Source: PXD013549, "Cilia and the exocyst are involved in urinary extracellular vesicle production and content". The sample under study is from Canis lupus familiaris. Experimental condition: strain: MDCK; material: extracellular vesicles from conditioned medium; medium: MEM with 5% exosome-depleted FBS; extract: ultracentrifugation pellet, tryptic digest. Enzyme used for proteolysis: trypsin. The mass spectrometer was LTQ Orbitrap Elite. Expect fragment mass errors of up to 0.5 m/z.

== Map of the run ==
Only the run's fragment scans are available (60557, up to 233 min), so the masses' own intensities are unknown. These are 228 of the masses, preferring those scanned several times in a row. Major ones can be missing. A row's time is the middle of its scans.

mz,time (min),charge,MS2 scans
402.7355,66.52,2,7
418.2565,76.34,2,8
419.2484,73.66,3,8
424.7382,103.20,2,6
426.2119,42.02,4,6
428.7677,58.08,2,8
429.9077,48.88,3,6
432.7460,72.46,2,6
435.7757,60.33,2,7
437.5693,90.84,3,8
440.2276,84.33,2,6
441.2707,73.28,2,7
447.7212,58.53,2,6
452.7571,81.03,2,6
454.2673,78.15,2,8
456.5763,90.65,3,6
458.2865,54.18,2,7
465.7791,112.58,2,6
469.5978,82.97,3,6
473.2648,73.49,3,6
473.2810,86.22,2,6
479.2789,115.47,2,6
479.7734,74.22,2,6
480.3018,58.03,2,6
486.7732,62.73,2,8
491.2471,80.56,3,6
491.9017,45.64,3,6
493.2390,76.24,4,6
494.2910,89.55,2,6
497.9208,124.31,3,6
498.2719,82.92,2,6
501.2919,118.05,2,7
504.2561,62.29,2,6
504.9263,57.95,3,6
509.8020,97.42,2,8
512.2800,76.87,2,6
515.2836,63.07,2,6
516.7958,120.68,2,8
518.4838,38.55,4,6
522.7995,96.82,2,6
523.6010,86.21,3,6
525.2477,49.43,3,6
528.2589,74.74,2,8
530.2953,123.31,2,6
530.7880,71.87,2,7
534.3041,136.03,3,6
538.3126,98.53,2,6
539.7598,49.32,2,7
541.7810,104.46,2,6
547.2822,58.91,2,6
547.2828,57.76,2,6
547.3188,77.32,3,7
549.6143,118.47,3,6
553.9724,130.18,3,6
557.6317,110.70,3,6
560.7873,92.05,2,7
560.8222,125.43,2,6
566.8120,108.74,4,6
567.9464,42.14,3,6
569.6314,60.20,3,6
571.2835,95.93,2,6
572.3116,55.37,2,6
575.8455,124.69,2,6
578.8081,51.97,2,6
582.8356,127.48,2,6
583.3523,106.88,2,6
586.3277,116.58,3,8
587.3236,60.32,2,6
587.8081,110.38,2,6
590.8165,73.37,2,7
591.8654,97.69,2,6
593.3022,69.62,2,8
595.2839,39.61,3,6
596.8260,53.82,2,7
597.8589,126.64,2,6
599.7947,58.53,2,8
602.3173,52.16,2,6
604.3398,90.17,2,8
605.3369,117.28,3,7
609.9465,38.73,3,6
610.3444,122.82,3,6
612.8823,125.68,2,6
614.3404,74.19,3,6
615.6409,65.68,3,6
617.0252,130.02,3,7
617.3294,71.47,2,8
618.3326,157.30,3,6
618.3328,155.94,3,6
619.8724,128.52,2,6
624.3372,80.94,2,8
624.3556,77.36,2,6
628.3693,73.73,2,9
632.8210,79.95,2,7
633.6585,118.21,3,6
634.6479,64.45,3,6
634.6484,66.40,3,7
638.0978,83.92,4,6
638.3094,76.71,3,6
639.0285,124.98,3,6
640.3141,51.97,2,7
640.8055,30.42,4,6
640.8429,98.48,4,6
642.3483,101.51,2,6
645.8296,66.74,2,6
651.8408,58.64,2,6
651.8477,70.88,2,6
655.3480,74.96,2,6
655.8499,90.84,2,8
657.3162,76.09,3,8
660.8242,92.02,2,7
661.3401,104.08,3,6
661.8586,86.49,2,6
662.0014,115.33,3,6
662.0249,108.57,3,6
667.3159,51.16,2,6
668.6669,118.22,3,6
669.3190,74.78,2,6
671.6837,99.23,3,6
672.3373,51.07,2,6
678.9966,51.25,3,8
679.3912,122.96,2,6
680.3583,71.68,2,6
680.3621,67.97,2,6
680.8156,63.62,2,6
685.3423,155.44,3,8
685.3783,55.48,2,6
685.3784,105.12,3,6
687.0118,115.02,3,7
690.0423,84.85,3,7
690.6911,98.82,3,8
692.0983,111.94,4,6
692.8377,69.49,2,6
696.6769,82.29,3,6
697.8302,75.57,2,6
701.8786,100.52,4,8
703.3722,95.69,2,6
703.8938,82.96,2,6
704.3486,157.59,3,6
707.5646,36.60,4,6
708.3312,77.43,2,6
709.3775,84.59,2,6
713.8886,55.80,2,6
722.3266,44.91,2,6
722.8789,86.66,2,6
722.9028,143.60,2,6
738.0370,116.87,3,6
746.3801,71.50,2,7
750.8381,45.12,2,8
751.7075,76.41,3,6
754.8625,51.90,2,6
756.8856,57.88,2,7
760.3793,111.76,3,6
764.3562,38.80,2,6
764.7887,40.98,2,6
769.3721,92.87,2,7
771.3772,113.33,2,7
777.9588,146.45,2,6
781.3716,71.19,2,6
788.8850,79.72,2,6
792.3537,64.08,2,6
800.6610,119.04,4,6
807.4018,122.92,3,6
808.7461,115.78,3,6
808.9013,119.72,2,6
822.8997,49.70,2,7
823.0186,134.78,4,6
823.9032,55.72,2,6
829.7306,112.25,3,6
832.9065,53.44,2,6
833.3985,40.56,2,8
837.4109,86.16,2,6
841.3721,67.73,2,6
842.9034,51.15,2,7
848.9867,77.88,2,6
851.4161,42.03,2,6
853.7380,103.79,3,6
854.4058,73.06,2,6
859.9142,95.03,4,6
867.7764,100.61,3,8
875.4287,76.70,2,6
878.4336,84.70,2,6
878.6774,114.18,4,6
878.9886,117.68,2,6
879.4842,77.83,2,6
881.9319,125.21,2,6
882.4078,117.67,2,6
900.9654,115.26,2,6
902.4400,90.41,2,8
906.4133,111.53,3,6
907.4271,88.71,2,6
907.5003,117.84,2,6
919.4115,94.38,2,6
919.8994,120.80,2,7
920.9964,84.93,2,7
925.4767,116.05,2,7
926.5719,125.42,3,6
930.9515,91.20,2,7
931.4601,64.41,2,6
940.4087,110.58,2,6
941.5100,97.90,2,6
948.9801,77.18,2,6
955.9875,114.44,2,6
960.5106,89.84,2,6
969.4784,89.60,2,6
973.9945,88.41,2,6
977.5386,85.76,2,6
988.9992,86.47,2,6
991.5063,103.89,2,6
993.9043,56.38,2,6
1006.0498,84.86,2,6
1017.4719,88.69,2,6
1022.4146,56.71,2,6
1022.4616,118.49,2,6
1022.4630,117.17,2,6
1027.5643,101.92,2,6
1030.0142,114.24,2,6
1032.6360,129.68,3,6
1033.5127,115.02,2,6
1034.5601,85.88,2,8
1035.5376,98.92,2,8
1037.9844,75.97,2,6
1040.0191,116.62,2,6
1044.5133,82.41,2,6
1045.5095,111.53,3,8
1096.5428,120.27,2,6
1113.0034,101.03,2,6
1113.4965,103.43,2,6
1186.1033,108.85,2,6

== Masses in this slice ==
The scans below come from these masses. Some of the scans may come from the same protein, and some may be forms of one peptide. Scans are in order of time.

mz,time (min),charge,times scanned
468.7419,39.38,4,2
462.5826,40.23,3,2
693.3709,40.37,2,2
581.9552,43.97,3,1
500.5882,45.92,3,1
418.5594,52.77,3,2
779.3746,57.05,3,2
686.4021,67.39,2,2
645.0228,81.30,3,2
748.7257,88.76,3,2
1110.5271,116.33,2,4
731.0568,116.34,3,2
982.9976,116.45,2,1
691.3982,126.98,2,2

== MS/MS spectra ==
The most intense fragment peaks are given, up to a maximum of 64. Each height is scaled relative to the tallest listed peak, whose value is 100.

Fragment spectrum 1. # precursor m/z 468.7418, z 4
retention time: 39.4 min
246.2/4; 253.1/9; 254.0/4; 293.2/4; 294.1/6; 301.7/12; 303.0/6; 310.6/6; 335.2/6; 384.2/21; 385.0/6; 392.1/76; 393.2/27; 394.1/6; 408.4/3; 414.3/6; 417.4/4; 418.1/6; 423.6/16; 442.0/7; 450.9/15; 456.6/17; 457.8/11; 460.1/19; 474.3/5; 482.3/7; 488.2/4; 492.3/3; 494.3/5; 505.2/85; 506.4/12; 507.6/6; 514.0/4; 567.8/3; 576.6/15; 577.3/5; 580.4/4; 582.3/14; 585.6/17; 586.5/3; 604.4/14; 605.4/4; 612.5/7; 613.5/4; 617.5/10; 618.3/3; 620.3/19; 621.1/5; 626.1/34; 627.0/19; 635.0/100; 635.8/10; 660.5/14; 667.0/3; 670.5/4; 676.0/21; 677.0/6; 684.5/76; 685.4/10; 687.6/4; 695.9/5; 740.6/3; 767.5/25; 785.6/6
Best match: KSEHATERETVVLGC(+57.02)R
ID confidence: very high
Fragment matches:
635.0	b11^2
505.2	y4
392.1	y3
684.5	b12^2
393.2	y3 M+1
585.6	b10^2
604.4	y5
582.3	y15^3
660.5	y11^2
506.4	y4 M+1
253.1	y4^2
482.3	b4
335.2	y2
695.9	y12^2
605.4	y5 M+1

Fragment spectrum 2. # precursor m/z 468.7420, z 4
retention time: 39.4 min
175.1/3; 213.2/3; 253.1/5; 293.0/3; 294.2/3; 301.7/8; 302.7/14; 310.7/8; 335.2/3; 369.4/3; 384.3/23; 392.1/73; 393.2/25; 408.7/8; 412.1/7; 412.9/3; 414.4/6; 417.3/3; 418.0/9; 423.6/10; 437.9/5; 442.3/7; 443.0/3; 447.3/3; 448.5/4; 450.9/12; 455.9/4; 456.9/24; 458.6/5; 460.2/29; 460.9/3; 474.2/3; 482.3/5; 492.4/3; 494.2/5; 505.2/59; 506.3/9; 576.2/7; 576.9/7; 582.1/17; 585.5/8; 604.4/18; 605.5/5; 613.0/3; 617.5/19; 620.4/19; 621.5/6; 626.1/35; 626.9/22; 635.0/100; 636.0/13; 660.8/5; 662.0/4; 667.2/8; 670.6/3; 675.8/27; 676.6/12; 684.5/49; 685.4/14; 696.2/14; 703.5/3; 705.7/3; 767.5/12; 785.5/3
The same precursor as scan 1 and at about the same time. The peaks in common include that scan's b11^2, b12^2, y2, y3, y4, y5, y12^2 and y15^3.
Best match: KSEHATERETVVLGC(+57.02)R
ID confidence: very high
Fragment matches:
635.0	b11^2
392.1	y3
505.2	y4
684.5	b12^2
393.2	y3 M+1
456.9	b12^3
604.4	y5
582.1	y15^3
302.7	y5^2
696.2	y12^2
423.6	b11^3
506.3	y4 M+1
482.3	b4
605.5	y5 M+1
335.2	y2
703.5	y6
175.1	y1

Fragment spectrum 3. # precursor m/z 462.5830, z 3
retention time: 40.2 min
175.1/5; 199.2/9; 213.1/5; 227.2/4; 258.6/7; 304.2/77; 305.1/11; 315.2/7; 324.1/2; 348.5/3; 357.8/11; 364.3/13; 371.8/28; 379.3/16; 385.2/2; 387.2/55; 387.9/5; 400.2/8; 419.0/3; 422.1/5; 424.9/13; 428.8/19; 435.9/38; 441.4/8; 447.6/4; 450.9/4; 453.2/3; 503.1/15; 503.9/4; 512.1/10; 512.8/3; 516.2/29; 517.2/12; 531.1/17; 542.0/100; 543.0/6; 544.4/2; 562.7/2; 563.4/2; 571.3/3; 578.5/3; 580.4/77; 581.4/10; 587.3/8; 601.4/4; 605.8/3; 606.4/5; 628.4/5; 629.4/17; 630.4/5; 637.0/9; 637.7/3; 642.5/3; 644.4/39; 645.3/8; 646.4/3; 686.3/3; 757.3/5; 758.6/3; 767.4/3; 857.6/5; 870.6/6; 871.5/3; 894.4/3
Best match: ILHQHLGAPDER
ID confidence: very high
Fragment matches:
542.0	b10^2
580.4	y10^2
304.2	y2
387.2	y10^3
644.4	y6
435.9	b8^2
516.2	y4
371.8	b6^2
629.4	b5
379.3	y7^2
424.9	y11^3
364.3	b3
517.2	y4 M+1
512.1	y9^2
637.0	y11^2
199.2	a2
645.3	y6 M+1
587.3	y5
870.6	b8
606.4	b11^2
630.4	b5 M+1
175.1	y1
227.2	b2
894.4	y8
871.5	b8 M+1

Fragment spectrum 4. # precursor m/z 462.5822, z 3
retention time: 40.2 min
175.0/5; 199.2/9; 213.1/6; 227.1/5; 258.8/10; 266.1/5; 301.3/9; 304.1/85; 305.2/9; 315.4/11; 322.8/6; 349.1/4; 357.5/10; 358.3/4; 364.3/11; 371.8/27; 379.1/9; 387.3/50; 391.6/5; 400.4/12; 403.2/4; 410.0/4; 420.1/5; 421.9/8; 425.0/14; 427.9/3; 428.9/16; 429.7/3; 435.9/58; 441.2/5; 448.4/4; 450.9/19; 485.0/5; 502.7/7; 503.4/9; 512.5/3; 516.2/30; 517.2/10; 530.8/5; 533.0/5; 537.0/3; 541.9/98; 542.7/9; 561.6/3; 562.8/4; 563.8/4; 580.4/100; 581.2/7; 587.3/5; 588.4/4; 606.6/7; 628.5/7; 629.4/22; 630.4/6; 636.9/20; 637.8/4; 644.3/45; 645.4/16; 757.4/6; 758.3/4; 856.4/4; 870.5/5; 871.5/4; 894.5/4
The same precursor as scan 3 and at about the same time. The peaks in common include that scan's y5, y6, y7^2, y8, y10^2, y10^3, y11^2 and y11^3.
Best match: ILHQHLGAPDER
ID confidence: very high
Fragment matches:
580.4	y10^2
541.9	b10^2
304.1	y2
435.9	b8^2
387.3	y10^3
644.3	y6
516.2	y4
371.8	b6^2
629.4	b5
636.9	y11^2
645.4	y6 M+1
425.0	y11^3
400.4	b7^2
364.3	b3
315.4	b5^2
258.8	y4^2
517.2	y4 M+1
379.1	y7^2
199.2	a2
757.4	y7
630.4	b5 M+1
322.8	y6^2
175.0	y1
587.3	y5
227.1	b2
870.5	b8
894.5	y8
758.3	y7 M+1

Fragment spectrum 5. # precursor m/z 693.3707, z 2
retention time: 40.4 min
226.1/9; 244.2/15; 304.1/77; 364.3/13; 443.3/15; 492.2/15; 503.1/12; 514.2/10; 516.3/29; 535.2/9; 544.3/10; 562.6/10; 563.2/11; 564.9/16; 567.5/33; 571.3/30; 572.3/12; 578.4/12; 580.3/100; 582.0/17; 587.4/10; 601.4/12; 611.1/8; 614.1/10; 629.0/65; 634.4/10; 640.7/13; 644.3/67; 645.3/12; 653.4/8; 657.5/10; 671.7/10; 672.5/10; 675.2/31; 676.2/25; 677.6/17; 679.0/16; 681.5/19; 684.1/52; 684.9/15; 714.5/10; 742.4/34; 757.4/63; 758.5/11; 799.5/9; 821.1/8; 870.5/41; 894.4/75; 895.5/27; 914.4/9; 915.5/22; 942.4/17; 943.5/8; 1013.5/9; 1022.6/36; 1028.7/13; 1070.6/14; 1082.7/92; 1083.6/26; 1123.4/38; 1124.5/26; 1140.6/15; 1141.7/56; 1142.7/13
Same neutral mass as scan 3, in a different charge state and at about the same time. The peaks in common include scan 3's b3, b8, y2, y4, y5, y6, y8 and y10^2.
Best match: ILHQHLGAPDER
ID confidence: very high
Fragment matches:
580.3	y10^2
1082.7	b10
304.1	y2
894.4	y8
644.3	y6
757.4	y7
684.1	prec-H2O^2
870.5	b8
1022.6	y9
742.4	b6
516.3	y4
895.5	y8 M+1
1083.6	b10 M+1
492.2	b4
364.3	b3
645.3	y6 M+1
601.4	a5
758.5	y7 M+1
587.4	y5
799.5	b7

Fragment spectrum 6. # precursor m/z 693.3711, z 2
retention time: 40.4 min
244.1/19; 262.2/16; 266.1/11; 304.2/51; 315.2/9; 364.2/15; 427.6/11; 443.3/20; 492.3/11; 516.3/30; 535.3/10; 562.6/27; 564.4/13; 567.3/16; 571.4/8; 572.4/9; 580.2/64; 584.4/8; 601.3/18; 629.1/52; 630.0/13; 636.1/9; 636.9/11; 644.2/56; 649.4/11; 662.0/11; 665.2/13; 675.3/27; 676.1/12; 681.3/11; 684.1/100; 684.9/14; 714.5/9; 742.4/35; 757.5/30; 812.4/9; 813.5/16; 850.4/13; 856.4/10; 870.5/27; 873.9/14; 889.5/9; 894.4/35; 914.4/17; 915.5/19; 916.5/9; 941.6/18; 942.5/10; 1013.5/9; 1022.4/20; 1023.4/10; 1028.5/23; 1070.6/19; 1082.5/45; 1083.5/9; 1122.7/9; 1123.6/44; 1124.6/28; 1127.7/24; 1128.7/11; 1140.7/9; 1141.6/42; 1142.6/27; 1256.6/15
The same neutral mass as scan 3, in a different charge state and at about the same time. The peaks in common include scan 3's b3, b8, y2, y4, y6, y8, y10^2 and y11^2.
Best match: ILHQHLGAPDER
ID confidence: very high
Fragment matches:
684.1	prec-H2O^2
580.2	y10^2
644.2	y6
304.2	y2
1082.5	b10
894.4	y8
742.4	b6
757.5	y7
516.3	y4
870.5	b8
1022.4	y9
601.3	a5
364.2	b3
636.9	y11^2
492.3	b4
1023.4	y9 M+1
1083.5	b10 M+1

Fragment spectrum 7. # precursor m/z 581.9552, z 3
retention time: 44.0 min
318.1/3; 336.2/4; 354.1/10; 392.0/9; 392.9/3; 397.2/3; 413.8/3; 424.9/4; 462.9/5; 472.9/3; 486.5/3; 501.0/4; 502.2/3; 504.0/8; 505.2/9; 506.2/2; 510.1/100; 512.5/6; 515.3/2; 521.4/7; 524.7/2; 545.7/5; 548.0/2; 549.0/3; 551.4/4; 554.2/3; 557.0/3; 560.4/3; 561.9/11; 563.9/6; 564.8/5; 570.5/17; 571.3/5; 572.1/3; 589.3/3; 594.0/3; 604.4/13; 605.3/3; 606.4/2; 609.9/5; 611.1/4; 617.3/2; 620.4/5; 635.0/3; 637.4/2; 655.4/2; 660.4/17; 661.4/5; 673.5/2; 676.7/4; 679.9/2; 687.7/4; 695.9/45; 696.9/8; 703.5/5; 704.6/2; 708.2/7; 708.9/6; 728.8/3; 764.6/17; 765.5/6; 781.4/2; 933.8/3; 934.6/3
Relative to scan 1, the neutral mass is about 128.09 Da lighter. The peaks in common include scan 1's y3, y4, y5, y11^2 and y12^2. Moved by the same mass, divided by the ion's charge: scan 1's b4 to 354.1 (b3 here), b11^2 to 570.5 (b10^2 here).
Best match: SEHATERETVVLGC(+57.02)R
ID confidence: very high
Fragment matches:
510.1	y13^3
695.9	y12^2
570.5	b10^2
660.4	y11^2
764.6	y13^2
604.4	y5
561.9	b10-H2O^2
354.1	b3
505.2	y4
392.0	y3
703.5	y6
605.3	y5 M+1
392.9	y3 M+1
506.2	y4 M+1
704.6	y6 M+1

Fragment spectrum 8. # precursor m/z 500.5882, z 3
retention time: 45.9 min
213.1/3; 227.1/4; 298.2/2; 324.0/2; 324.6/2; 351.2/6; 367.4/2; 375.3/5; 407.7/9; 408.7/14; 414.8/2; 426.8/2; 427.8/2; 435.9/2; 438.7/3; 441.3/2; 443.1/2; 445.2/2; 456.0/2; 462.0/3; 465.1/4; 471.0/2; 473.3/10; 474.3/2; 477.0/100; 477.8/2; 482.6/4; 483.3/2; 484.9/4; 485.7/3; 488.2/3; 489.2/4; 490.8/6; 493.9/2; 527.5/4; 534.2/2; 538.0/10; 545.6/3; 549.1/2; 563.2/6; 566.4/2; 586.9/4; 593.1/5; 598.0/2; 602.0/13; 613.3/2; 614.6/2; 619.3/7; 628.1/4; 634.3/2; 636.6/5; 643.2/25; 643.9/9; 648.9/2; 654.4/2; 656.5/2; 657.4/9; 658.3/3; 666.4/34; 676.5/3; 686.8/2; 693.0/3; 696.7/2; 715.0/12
Best match: APEQEEDRAVSLR
ID confidence: very high
Fragment matches:
477.0	y12^3
666.4	y11^2
408.7	y7^2
602.0	y10^2
715.0	y12^2
538.0	y9^2
473.3	y8^2
657.4	y11-H2O^2
375.3	y3

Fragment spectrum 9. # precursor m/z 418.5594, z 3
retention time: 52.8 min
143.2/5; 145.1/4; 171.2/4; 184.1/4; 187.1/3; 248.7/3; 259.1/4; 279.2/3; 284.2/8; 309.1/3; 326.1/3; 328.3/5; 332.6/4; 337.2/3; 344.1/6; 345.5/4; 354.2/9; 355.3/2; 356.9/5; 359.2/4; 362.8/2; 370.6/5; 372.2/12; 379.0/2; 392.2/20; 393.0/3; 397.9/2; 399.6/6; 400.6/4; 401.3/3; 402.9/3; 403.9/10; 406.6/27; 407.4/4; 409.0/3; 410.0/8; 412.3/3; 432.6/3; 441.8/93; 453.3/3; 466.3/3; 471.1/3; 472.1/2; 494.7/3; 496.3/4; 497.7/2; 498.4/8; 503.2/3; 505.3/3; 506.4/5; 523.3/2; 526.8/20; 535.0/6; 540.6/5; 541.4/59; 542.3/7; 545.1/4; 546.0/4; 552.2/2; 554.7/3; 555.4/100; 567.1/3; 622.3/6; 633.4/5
Best match: GSGGIVSEAHLAR
ID confidence: very high
Fragment matches:
555.4	y11^2
441.8	y8^2
392.2	y7^2
526.8	y10^2
372.2	b5
354.2	b5-H2O
498.4	y9^2
359.2	y3
145.1	b2
259.1	b4
496.3	y4
355.3	b5-H2O M+1

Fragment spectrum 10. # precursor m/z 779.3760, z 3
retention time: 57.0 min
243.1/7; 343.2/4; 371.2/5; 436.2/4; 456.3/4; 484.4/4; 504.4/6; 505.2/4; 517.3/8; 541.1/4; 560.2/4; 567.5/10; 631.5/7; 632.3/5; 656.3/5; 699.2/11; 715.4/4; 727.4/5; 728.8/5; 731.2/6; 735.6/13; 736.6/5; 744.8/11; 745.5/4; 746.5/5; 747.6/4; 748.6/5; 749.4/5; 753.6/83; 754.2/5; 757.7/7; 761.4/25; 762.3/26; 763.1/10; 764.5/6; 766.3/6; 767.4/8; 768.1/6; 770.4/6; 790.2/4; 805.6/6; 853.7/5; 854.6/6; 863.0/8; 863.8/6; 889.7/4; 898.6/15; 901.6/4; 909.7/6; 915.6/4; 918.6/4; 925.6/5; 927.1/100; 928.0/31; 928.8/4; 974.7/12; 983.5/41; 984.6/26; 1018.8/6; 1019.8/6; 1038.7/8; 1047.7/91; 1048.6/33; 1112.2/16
Best match: LEGALGADMTEDGDEKSVDKQK
ID confidence: high
Fragment matches:
927.1	y17^2
1047.7	y20^2
983.5	y18^2
1112.2	y21^2
898.6	y16^2
974.7	y18-H2O^2
567.5	y10^2
863.0	y15^2
243.1	b2
805.6	y14^2
371.2	b4
727.4	b8
484.4	b5

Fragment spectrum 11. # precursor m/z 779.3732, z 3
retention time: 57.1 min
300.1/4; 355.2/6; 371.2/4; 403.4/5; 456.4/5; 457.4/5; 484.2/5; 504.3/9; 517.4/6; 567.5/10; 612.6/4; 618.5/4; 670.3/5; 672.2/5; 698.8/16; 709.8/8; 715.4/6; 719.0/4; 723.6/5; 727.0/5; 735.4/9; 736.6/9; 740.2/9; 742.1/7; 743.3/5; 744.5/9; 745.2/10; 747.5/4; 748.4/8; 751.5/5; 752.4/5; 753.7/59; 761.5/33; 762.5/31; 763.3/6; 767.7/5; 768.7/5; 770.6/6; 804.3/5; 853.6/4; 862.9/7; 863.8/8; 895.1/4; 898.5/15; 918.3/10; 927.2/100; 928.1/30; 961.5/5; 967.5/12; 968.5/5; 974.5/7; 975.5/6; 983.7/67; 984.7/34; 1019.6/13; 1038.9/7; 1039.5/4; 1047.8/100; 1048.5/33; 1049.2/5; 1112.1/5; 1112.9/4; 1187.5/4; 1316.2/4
The same precursor as scan 10 and at about the same time. The peaks in common include that scan's b5, y10^2, y15^2, y16^2, y17^2, y18^2, y20^2 and y21^2.
Best match: LEGALGADMTEDGDEKSVDKQK
ID confidence: very high
Fragment matches:
927.2	y17^2
1047.8	y20^2
983.7	y18^2
698.8	y20^3
898.5	y16^2
967.5	b19^2
918.3	y17-H2O^2 or y17-NH3^2
567.5	y10^2
740.2	y13^2
862.9	y15^2
961.5	y8
484.2	b5
403.4	y3
1112.1	y21^2
371.2	b4
300.1	b3

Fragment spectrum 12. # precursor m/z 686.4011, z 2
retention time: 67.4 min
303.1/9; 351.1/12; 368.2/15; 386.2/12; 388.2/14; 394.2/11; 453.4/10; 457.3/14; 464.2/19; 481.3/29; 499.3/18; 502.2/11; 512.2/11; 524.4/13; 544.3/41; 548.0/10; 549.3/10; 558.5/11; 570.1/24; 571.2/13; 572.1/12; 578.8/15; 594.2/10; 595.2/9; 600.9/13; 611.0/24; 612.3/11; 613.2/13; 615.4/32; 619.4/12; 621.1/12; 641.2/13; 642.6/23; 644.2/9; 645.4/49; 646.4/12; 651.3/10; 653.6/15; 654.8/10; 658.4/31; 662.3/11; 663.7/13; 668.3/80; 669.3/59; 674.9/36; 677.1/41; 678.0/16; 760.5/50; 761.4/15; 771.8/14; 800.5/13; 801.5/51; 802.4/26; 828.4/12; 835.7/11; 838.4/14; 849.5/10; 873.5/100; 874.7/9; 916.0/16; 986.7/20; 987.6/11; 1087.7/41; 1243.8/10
Best match: ANVTILDTQIRK
ID confidence: very high
Fragment matches:
873.5	y7
760.5	y6
645.4	y5
544.3	y4 or y9^2
677.1	prec-H2O^2
1087.7	y9
481.3	b5-H2O
986.7	y8
499.3	b5
368.2	b4-H2O
761.4	y6 M+1
800.5	a8
646.4	y5 M+1
828.4	b8
386.2	b4
612.3	b6
987.6	y8 M+1
874.7	y7 M+1
303.1	y2

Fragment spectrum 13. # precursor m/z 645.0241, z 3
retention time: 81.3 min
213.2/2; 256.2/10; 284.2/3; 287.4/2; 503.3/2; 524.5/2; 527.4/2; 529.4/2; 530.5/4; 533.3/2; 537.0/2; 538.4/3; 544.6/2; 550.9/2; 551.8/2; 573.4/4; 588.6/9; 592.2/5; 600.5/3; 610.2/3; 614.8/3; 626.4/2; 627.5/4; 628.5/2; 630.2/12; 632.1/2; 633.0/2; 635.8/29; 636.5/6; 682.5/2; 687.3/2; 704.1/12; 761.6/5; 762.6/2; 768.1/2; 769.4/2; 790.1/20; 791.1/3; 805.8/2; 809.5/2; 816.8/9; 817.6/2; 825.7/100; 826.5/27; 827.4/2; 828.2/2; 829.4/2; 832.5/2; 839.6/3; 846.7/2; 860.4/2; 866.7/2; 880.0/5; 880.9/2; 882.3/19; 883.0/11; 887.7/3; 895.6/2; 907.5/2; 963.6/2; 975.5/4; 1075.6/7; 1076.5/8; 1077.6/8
Best match: (+57.02)-ILAGDKNYITVDELRR
ID confidence: high
Fragment matches:
825.7	y14^2
790.1	y13^2
882.3	y15^2
704.1	y11^2
256.2	a2
816.8	y14-H2O^2 or y14-NH3^2
588.6	y15^3
880.0	b15^2
761.6	y12^2
573.4	y4
284.2	b2

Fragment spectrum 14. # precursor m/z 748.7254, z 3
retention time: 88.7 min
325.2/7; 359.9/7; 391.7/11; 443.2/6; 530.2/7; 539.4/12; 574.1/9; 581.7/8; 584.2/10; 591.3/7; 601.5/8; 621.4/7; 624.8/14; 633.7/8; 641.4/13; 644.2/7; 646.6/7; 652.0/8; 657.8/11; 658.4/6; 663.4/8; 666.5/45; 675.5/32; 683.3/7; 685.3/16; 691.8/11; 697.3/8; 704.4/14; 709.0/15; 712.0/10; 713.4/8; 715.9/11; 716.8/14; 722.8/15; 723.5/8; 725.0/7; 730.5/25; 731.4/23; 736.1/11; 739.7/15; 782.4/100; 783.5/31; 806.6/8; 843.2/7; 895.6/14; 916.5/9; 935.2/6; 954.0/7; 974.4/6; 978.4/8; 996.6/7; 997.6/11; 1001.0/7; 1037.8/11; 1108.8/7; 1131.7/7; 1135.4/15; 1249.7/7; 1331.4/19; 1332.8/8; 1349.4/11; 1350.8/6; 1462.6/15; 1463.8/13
Best match: AVDEKGWEYGITIPPDTKPK
ID confidence: high
Fragment matches:
782.4	y7
666.5	b12-H2O^2
675.5	b12^2
783.5	y7 M+1
685.3	y6
1462.6	b13
1135.4	b10
722.8	b13-H2O^2
895.6	y8
624.8	b11^2
1037.8	y18^2
1349.4	b12
391.7	y7^2
584.2	y11^2
978.4	y9-H2O
1001.0	b18^2
996.6	y9

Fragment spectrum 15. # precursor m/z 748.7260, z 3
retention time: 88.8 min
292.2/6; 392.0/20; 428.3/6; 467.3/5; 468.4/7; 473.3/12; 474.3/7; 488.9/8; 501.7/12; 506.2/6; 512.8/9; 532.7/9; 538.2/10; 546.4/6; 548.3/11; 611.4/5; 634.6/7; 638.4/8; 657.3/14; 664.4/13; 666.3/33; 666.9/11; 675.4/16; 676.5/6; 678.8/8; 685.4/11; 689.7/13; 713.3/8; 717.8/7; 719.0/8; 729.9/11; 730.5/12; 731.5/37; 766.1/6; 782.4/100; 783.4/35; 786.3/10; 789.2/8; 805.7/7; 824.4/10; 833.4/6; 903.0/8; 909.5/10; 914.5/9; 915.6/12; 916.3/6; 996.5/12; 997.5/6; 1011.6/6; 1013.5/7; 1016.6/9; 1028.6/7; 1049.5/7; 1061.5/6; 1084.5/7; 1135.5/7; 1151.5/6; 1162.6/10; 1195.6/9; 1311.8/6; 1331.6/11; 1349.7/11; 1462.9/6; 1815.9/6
Same precursor as scan 14 and at about the same time. Shared peaks include scan 14's b10, b12, b12^2, b13, y6, y7, y7^2 and y9.
Best match: AVDEKGWEYGITIPPDTKPK
ID confidence: high
Fragment matches:
782.4	y7
731.5	b13^2
783.4	y7 M+1
666.3	b12-H2O^2
392.0	y7^2
675.4	b12^2
996.5	y9
915.6	y16^2
473.3	y4
1349.7	b12
729.9	y13^2
1331.6	b12-H2O
685.4	y6
786.3	b7
1049.5	b19^2
1028.6	y18-H2O^2
1135.5	b10
1061.5	b9-NH3
546.4	y10-H2O^2
997.5	y9 M+1
1462.9	b13

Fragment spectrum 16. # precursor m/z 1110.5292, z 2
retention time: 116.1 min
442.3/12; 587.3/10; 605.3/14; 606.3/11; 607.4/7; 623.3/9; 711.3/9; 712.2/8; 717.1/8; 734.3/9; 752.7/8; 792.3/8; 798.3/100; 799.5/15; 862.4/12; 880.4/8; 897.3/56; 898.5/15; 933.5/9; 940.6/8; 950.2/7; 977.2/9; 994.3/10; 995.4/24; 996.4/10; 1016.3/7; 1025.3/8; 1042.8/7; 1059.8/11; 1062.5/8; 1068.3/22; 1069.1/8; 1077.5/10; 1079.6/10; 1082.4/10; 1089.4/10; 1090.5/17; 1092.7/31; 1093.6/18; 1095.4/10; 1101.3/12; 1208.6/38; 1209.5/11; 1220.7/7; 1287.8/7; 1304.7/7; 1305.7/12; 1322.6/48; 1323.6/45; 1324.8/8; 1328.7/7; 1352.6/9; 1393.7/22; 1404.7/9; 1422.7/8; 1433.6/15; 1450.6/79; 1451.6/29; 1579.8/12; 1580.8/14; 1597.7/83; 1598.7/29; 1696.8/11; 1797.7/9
Best match: YSATTVFGANTPIVSC(+57.02)NFDR
ID confidence: very high
Fragment matches:
798.3	y6
1597.7	y14
1450.6	y13
897.3	y7
1322.6	y11
1208.6	y10
1598.7	y14 M+1
1451.6	y13 M+1
995.4	b10-NH3
1393.7	y12
1090.5	y9-NH3
1433.6	y13-NH3
1580.8	y14-NH3
605.3	b6-H2O
1305.7	b13-H2O or y11-NH3
1579.8	y14-H2O
1209.5	y10 M+1
1696.8	y15
996.4	b10-NH3 M+1
994.3	b10-H2O
1089.4	y9-H2O
1095.4	b11-H2O
1797.7	y16
711.3	y5
1404.7	b14-H2O
623.3	b6
1422.7	b14
950.2	y17^2
1304.7	y11-H2O

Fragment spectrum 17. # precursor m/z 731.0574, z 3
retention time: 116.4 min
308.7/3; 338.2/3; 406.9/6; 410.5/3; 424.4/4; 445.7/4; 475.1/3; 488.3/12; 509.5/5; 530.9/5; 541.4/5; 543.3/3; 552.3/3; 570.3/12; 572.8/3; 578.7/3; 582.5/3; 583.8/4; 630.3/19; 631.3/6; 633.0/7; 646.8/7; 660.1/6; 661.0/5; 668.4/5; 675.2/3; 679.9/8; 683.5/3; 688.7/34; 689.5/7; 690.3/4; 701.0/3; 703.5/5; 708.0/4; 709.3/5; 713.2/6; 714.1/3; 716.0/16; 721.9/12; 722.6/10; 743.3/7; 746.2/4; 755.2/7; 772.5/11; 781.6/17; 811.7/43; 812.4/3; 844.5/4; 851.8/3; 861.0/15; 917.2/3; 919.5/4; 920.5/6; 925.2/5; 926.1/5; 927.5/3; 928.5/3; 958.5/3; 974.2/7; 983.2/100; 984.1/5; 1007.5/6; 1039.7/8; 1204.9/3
Best match: LIDEVIEDTRYTLPVTEGK
ID confidence: very high
Fragment matches:
983.2	y17^2
811.7	y14^2
630.3	y6
781.6	b13^2
716.0	b12-H2O^2
861.0	y15^2
570.3	b5
772.5	b13-H2O^2
1039.7	y18^2
743.3	y7
633.0	y11^2
1007.5	y9
631.3	y6 M+1
844.5	y8
927.5	b8
552.3	b5-H2O
582.5	y10^2
812.4	b7

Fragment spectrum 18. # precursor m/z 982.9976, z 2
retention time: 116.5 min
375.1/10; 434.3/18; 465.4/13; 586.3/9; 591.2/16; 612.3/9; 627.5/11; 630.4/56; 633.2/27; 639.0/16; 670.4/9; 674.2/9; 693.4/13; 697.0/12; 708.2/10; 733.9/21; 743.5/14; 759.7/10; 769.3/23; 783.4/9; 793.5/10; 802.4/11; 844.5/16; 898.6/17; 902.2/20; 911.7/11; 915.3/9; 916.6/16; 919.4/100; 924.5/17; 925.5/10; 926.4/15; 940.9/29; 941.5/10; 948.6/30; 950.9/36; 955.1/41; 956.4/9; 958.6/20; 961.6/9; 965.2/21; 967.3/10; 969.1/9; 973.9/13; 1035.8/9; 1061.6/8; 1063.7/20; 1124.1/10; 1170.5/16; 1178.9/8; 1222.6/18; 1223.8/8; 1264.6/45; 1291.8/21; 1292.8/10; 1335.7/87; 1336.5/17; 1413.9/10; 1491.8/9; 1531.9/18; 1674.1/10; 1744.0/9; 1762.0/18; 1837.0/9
Relative to scan 17, the neutral mass is about 226.17 Da lighter. Shared peaks include scan 17's y6, y7, y8 and y11^2. Shifted by that mass: scan 17's b7 to 586.3 (b5 here).
Best match: DEVIEDTRYTLPVTEGK
ID confidence: very high
Fragment matches:
1335.7	b11
630.4	y6
1264.6	y11
633.2	y11^2
958.6	b8
434.3	y4
1222.6	b10
1762.0	b15
1531.9	b13
1336.5	b11 M+1
844.5	y8
743.5	y7
973.9	prec-H2O^2
802.4	b7
941.5	b8-NH3
586.3	b5
1744.0	b15-H2O
1223.8	b10 M+1

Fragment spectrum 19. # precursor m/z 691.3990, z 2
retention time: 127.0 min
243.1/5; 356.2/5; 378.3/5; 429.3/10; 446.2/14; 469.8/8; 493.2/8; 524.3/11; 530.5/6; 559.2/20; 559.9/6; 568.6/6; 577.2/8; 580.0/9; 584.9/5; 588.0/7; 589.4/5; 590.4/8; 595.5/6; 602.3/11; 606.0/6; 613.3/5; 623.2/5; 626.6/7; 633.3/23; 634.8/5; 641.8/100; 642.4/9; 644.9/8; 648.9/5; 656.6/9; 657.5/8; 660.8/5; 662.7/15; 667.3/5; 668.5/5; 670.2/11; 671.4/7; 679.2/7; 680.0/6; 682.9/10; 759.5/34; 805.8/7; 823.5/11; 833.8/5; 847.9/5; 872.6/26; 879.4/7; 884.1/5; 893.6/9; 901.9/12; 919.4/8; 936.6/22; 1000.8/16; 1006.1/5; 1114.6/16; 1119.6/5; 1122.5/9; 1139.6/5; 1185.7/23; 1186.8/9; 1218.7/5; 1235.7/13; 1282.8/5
Best match: VPANQLAEIWLK
ID confidence: very high
Fragment matches:
641.8	y11^2
759.5	y6
872.6	y7
1185.7	y10
936.6	b9
1114.6	y9
1000.8	y8
446.2	y3
1235.7	b11
823.5	b8
429.3	y3-NH3
1122.5	b10
1186.8	y10 M+1
493.2	b5-NH3
595.5	a6
1282.8	y11
1218.7	b11-NH3

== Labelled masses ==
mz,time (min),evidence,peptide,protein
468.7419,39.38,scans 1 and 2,KSEHATERETVVLGC(+57.02)R,BSG
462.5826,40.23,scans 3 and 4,ILHQHLGAPDER,MYOF
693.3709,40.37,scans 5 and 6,ILHQHLGAPDER,MYOF
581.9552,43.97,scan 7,SEHATERETVVLGC(+57.02)R,BSG
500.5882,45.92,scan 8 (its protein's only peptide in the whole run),APEQEEDRAVSLR,TTC7A (rests on one peptide)
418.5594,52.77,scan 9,GSGGIVSEAHLAR,MYOF
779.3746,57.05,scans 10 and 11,LEGALGADMTEDGDEKSVDKQK,MYOF
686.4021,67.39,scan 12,ANVTILDTQIRK,MYOF
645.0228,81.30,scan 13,(+57.02)-ILAGDKNYITVDELRR,ACTN1
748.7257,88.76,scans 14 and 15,AVDEKGWEYGITIPPDTKPK,MYOF
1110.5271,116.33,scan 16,YSATTVFGANTPIVSC(+57.02)NFDR,MYOF
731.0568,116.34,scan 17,LIDEVIEDTRYTLPVTEGK,MYOF
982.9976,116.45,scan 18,DEVIEDTRYTLPVTEGK,MYOF
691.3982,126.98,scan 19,VPANQLAEIWLK,MYOF

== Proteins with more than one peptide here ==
- Scans 1, 2 and 7: 2 peptides of Basigin (BSG, A0A8P0PQH6). These scans cover residues 112-127 of its 317 residues.
- Scans 3, 4, 5, 6, 9, 10, 11, 12, 14, 15, 16, 17, 18 and 19: 9 peptides of Myoferlin (MYOF, A0A8C0N0J5). These scans cover residues 168-180, 669-711, 974-993, 1081-1122 and 1721-1732 of its 2067 residues.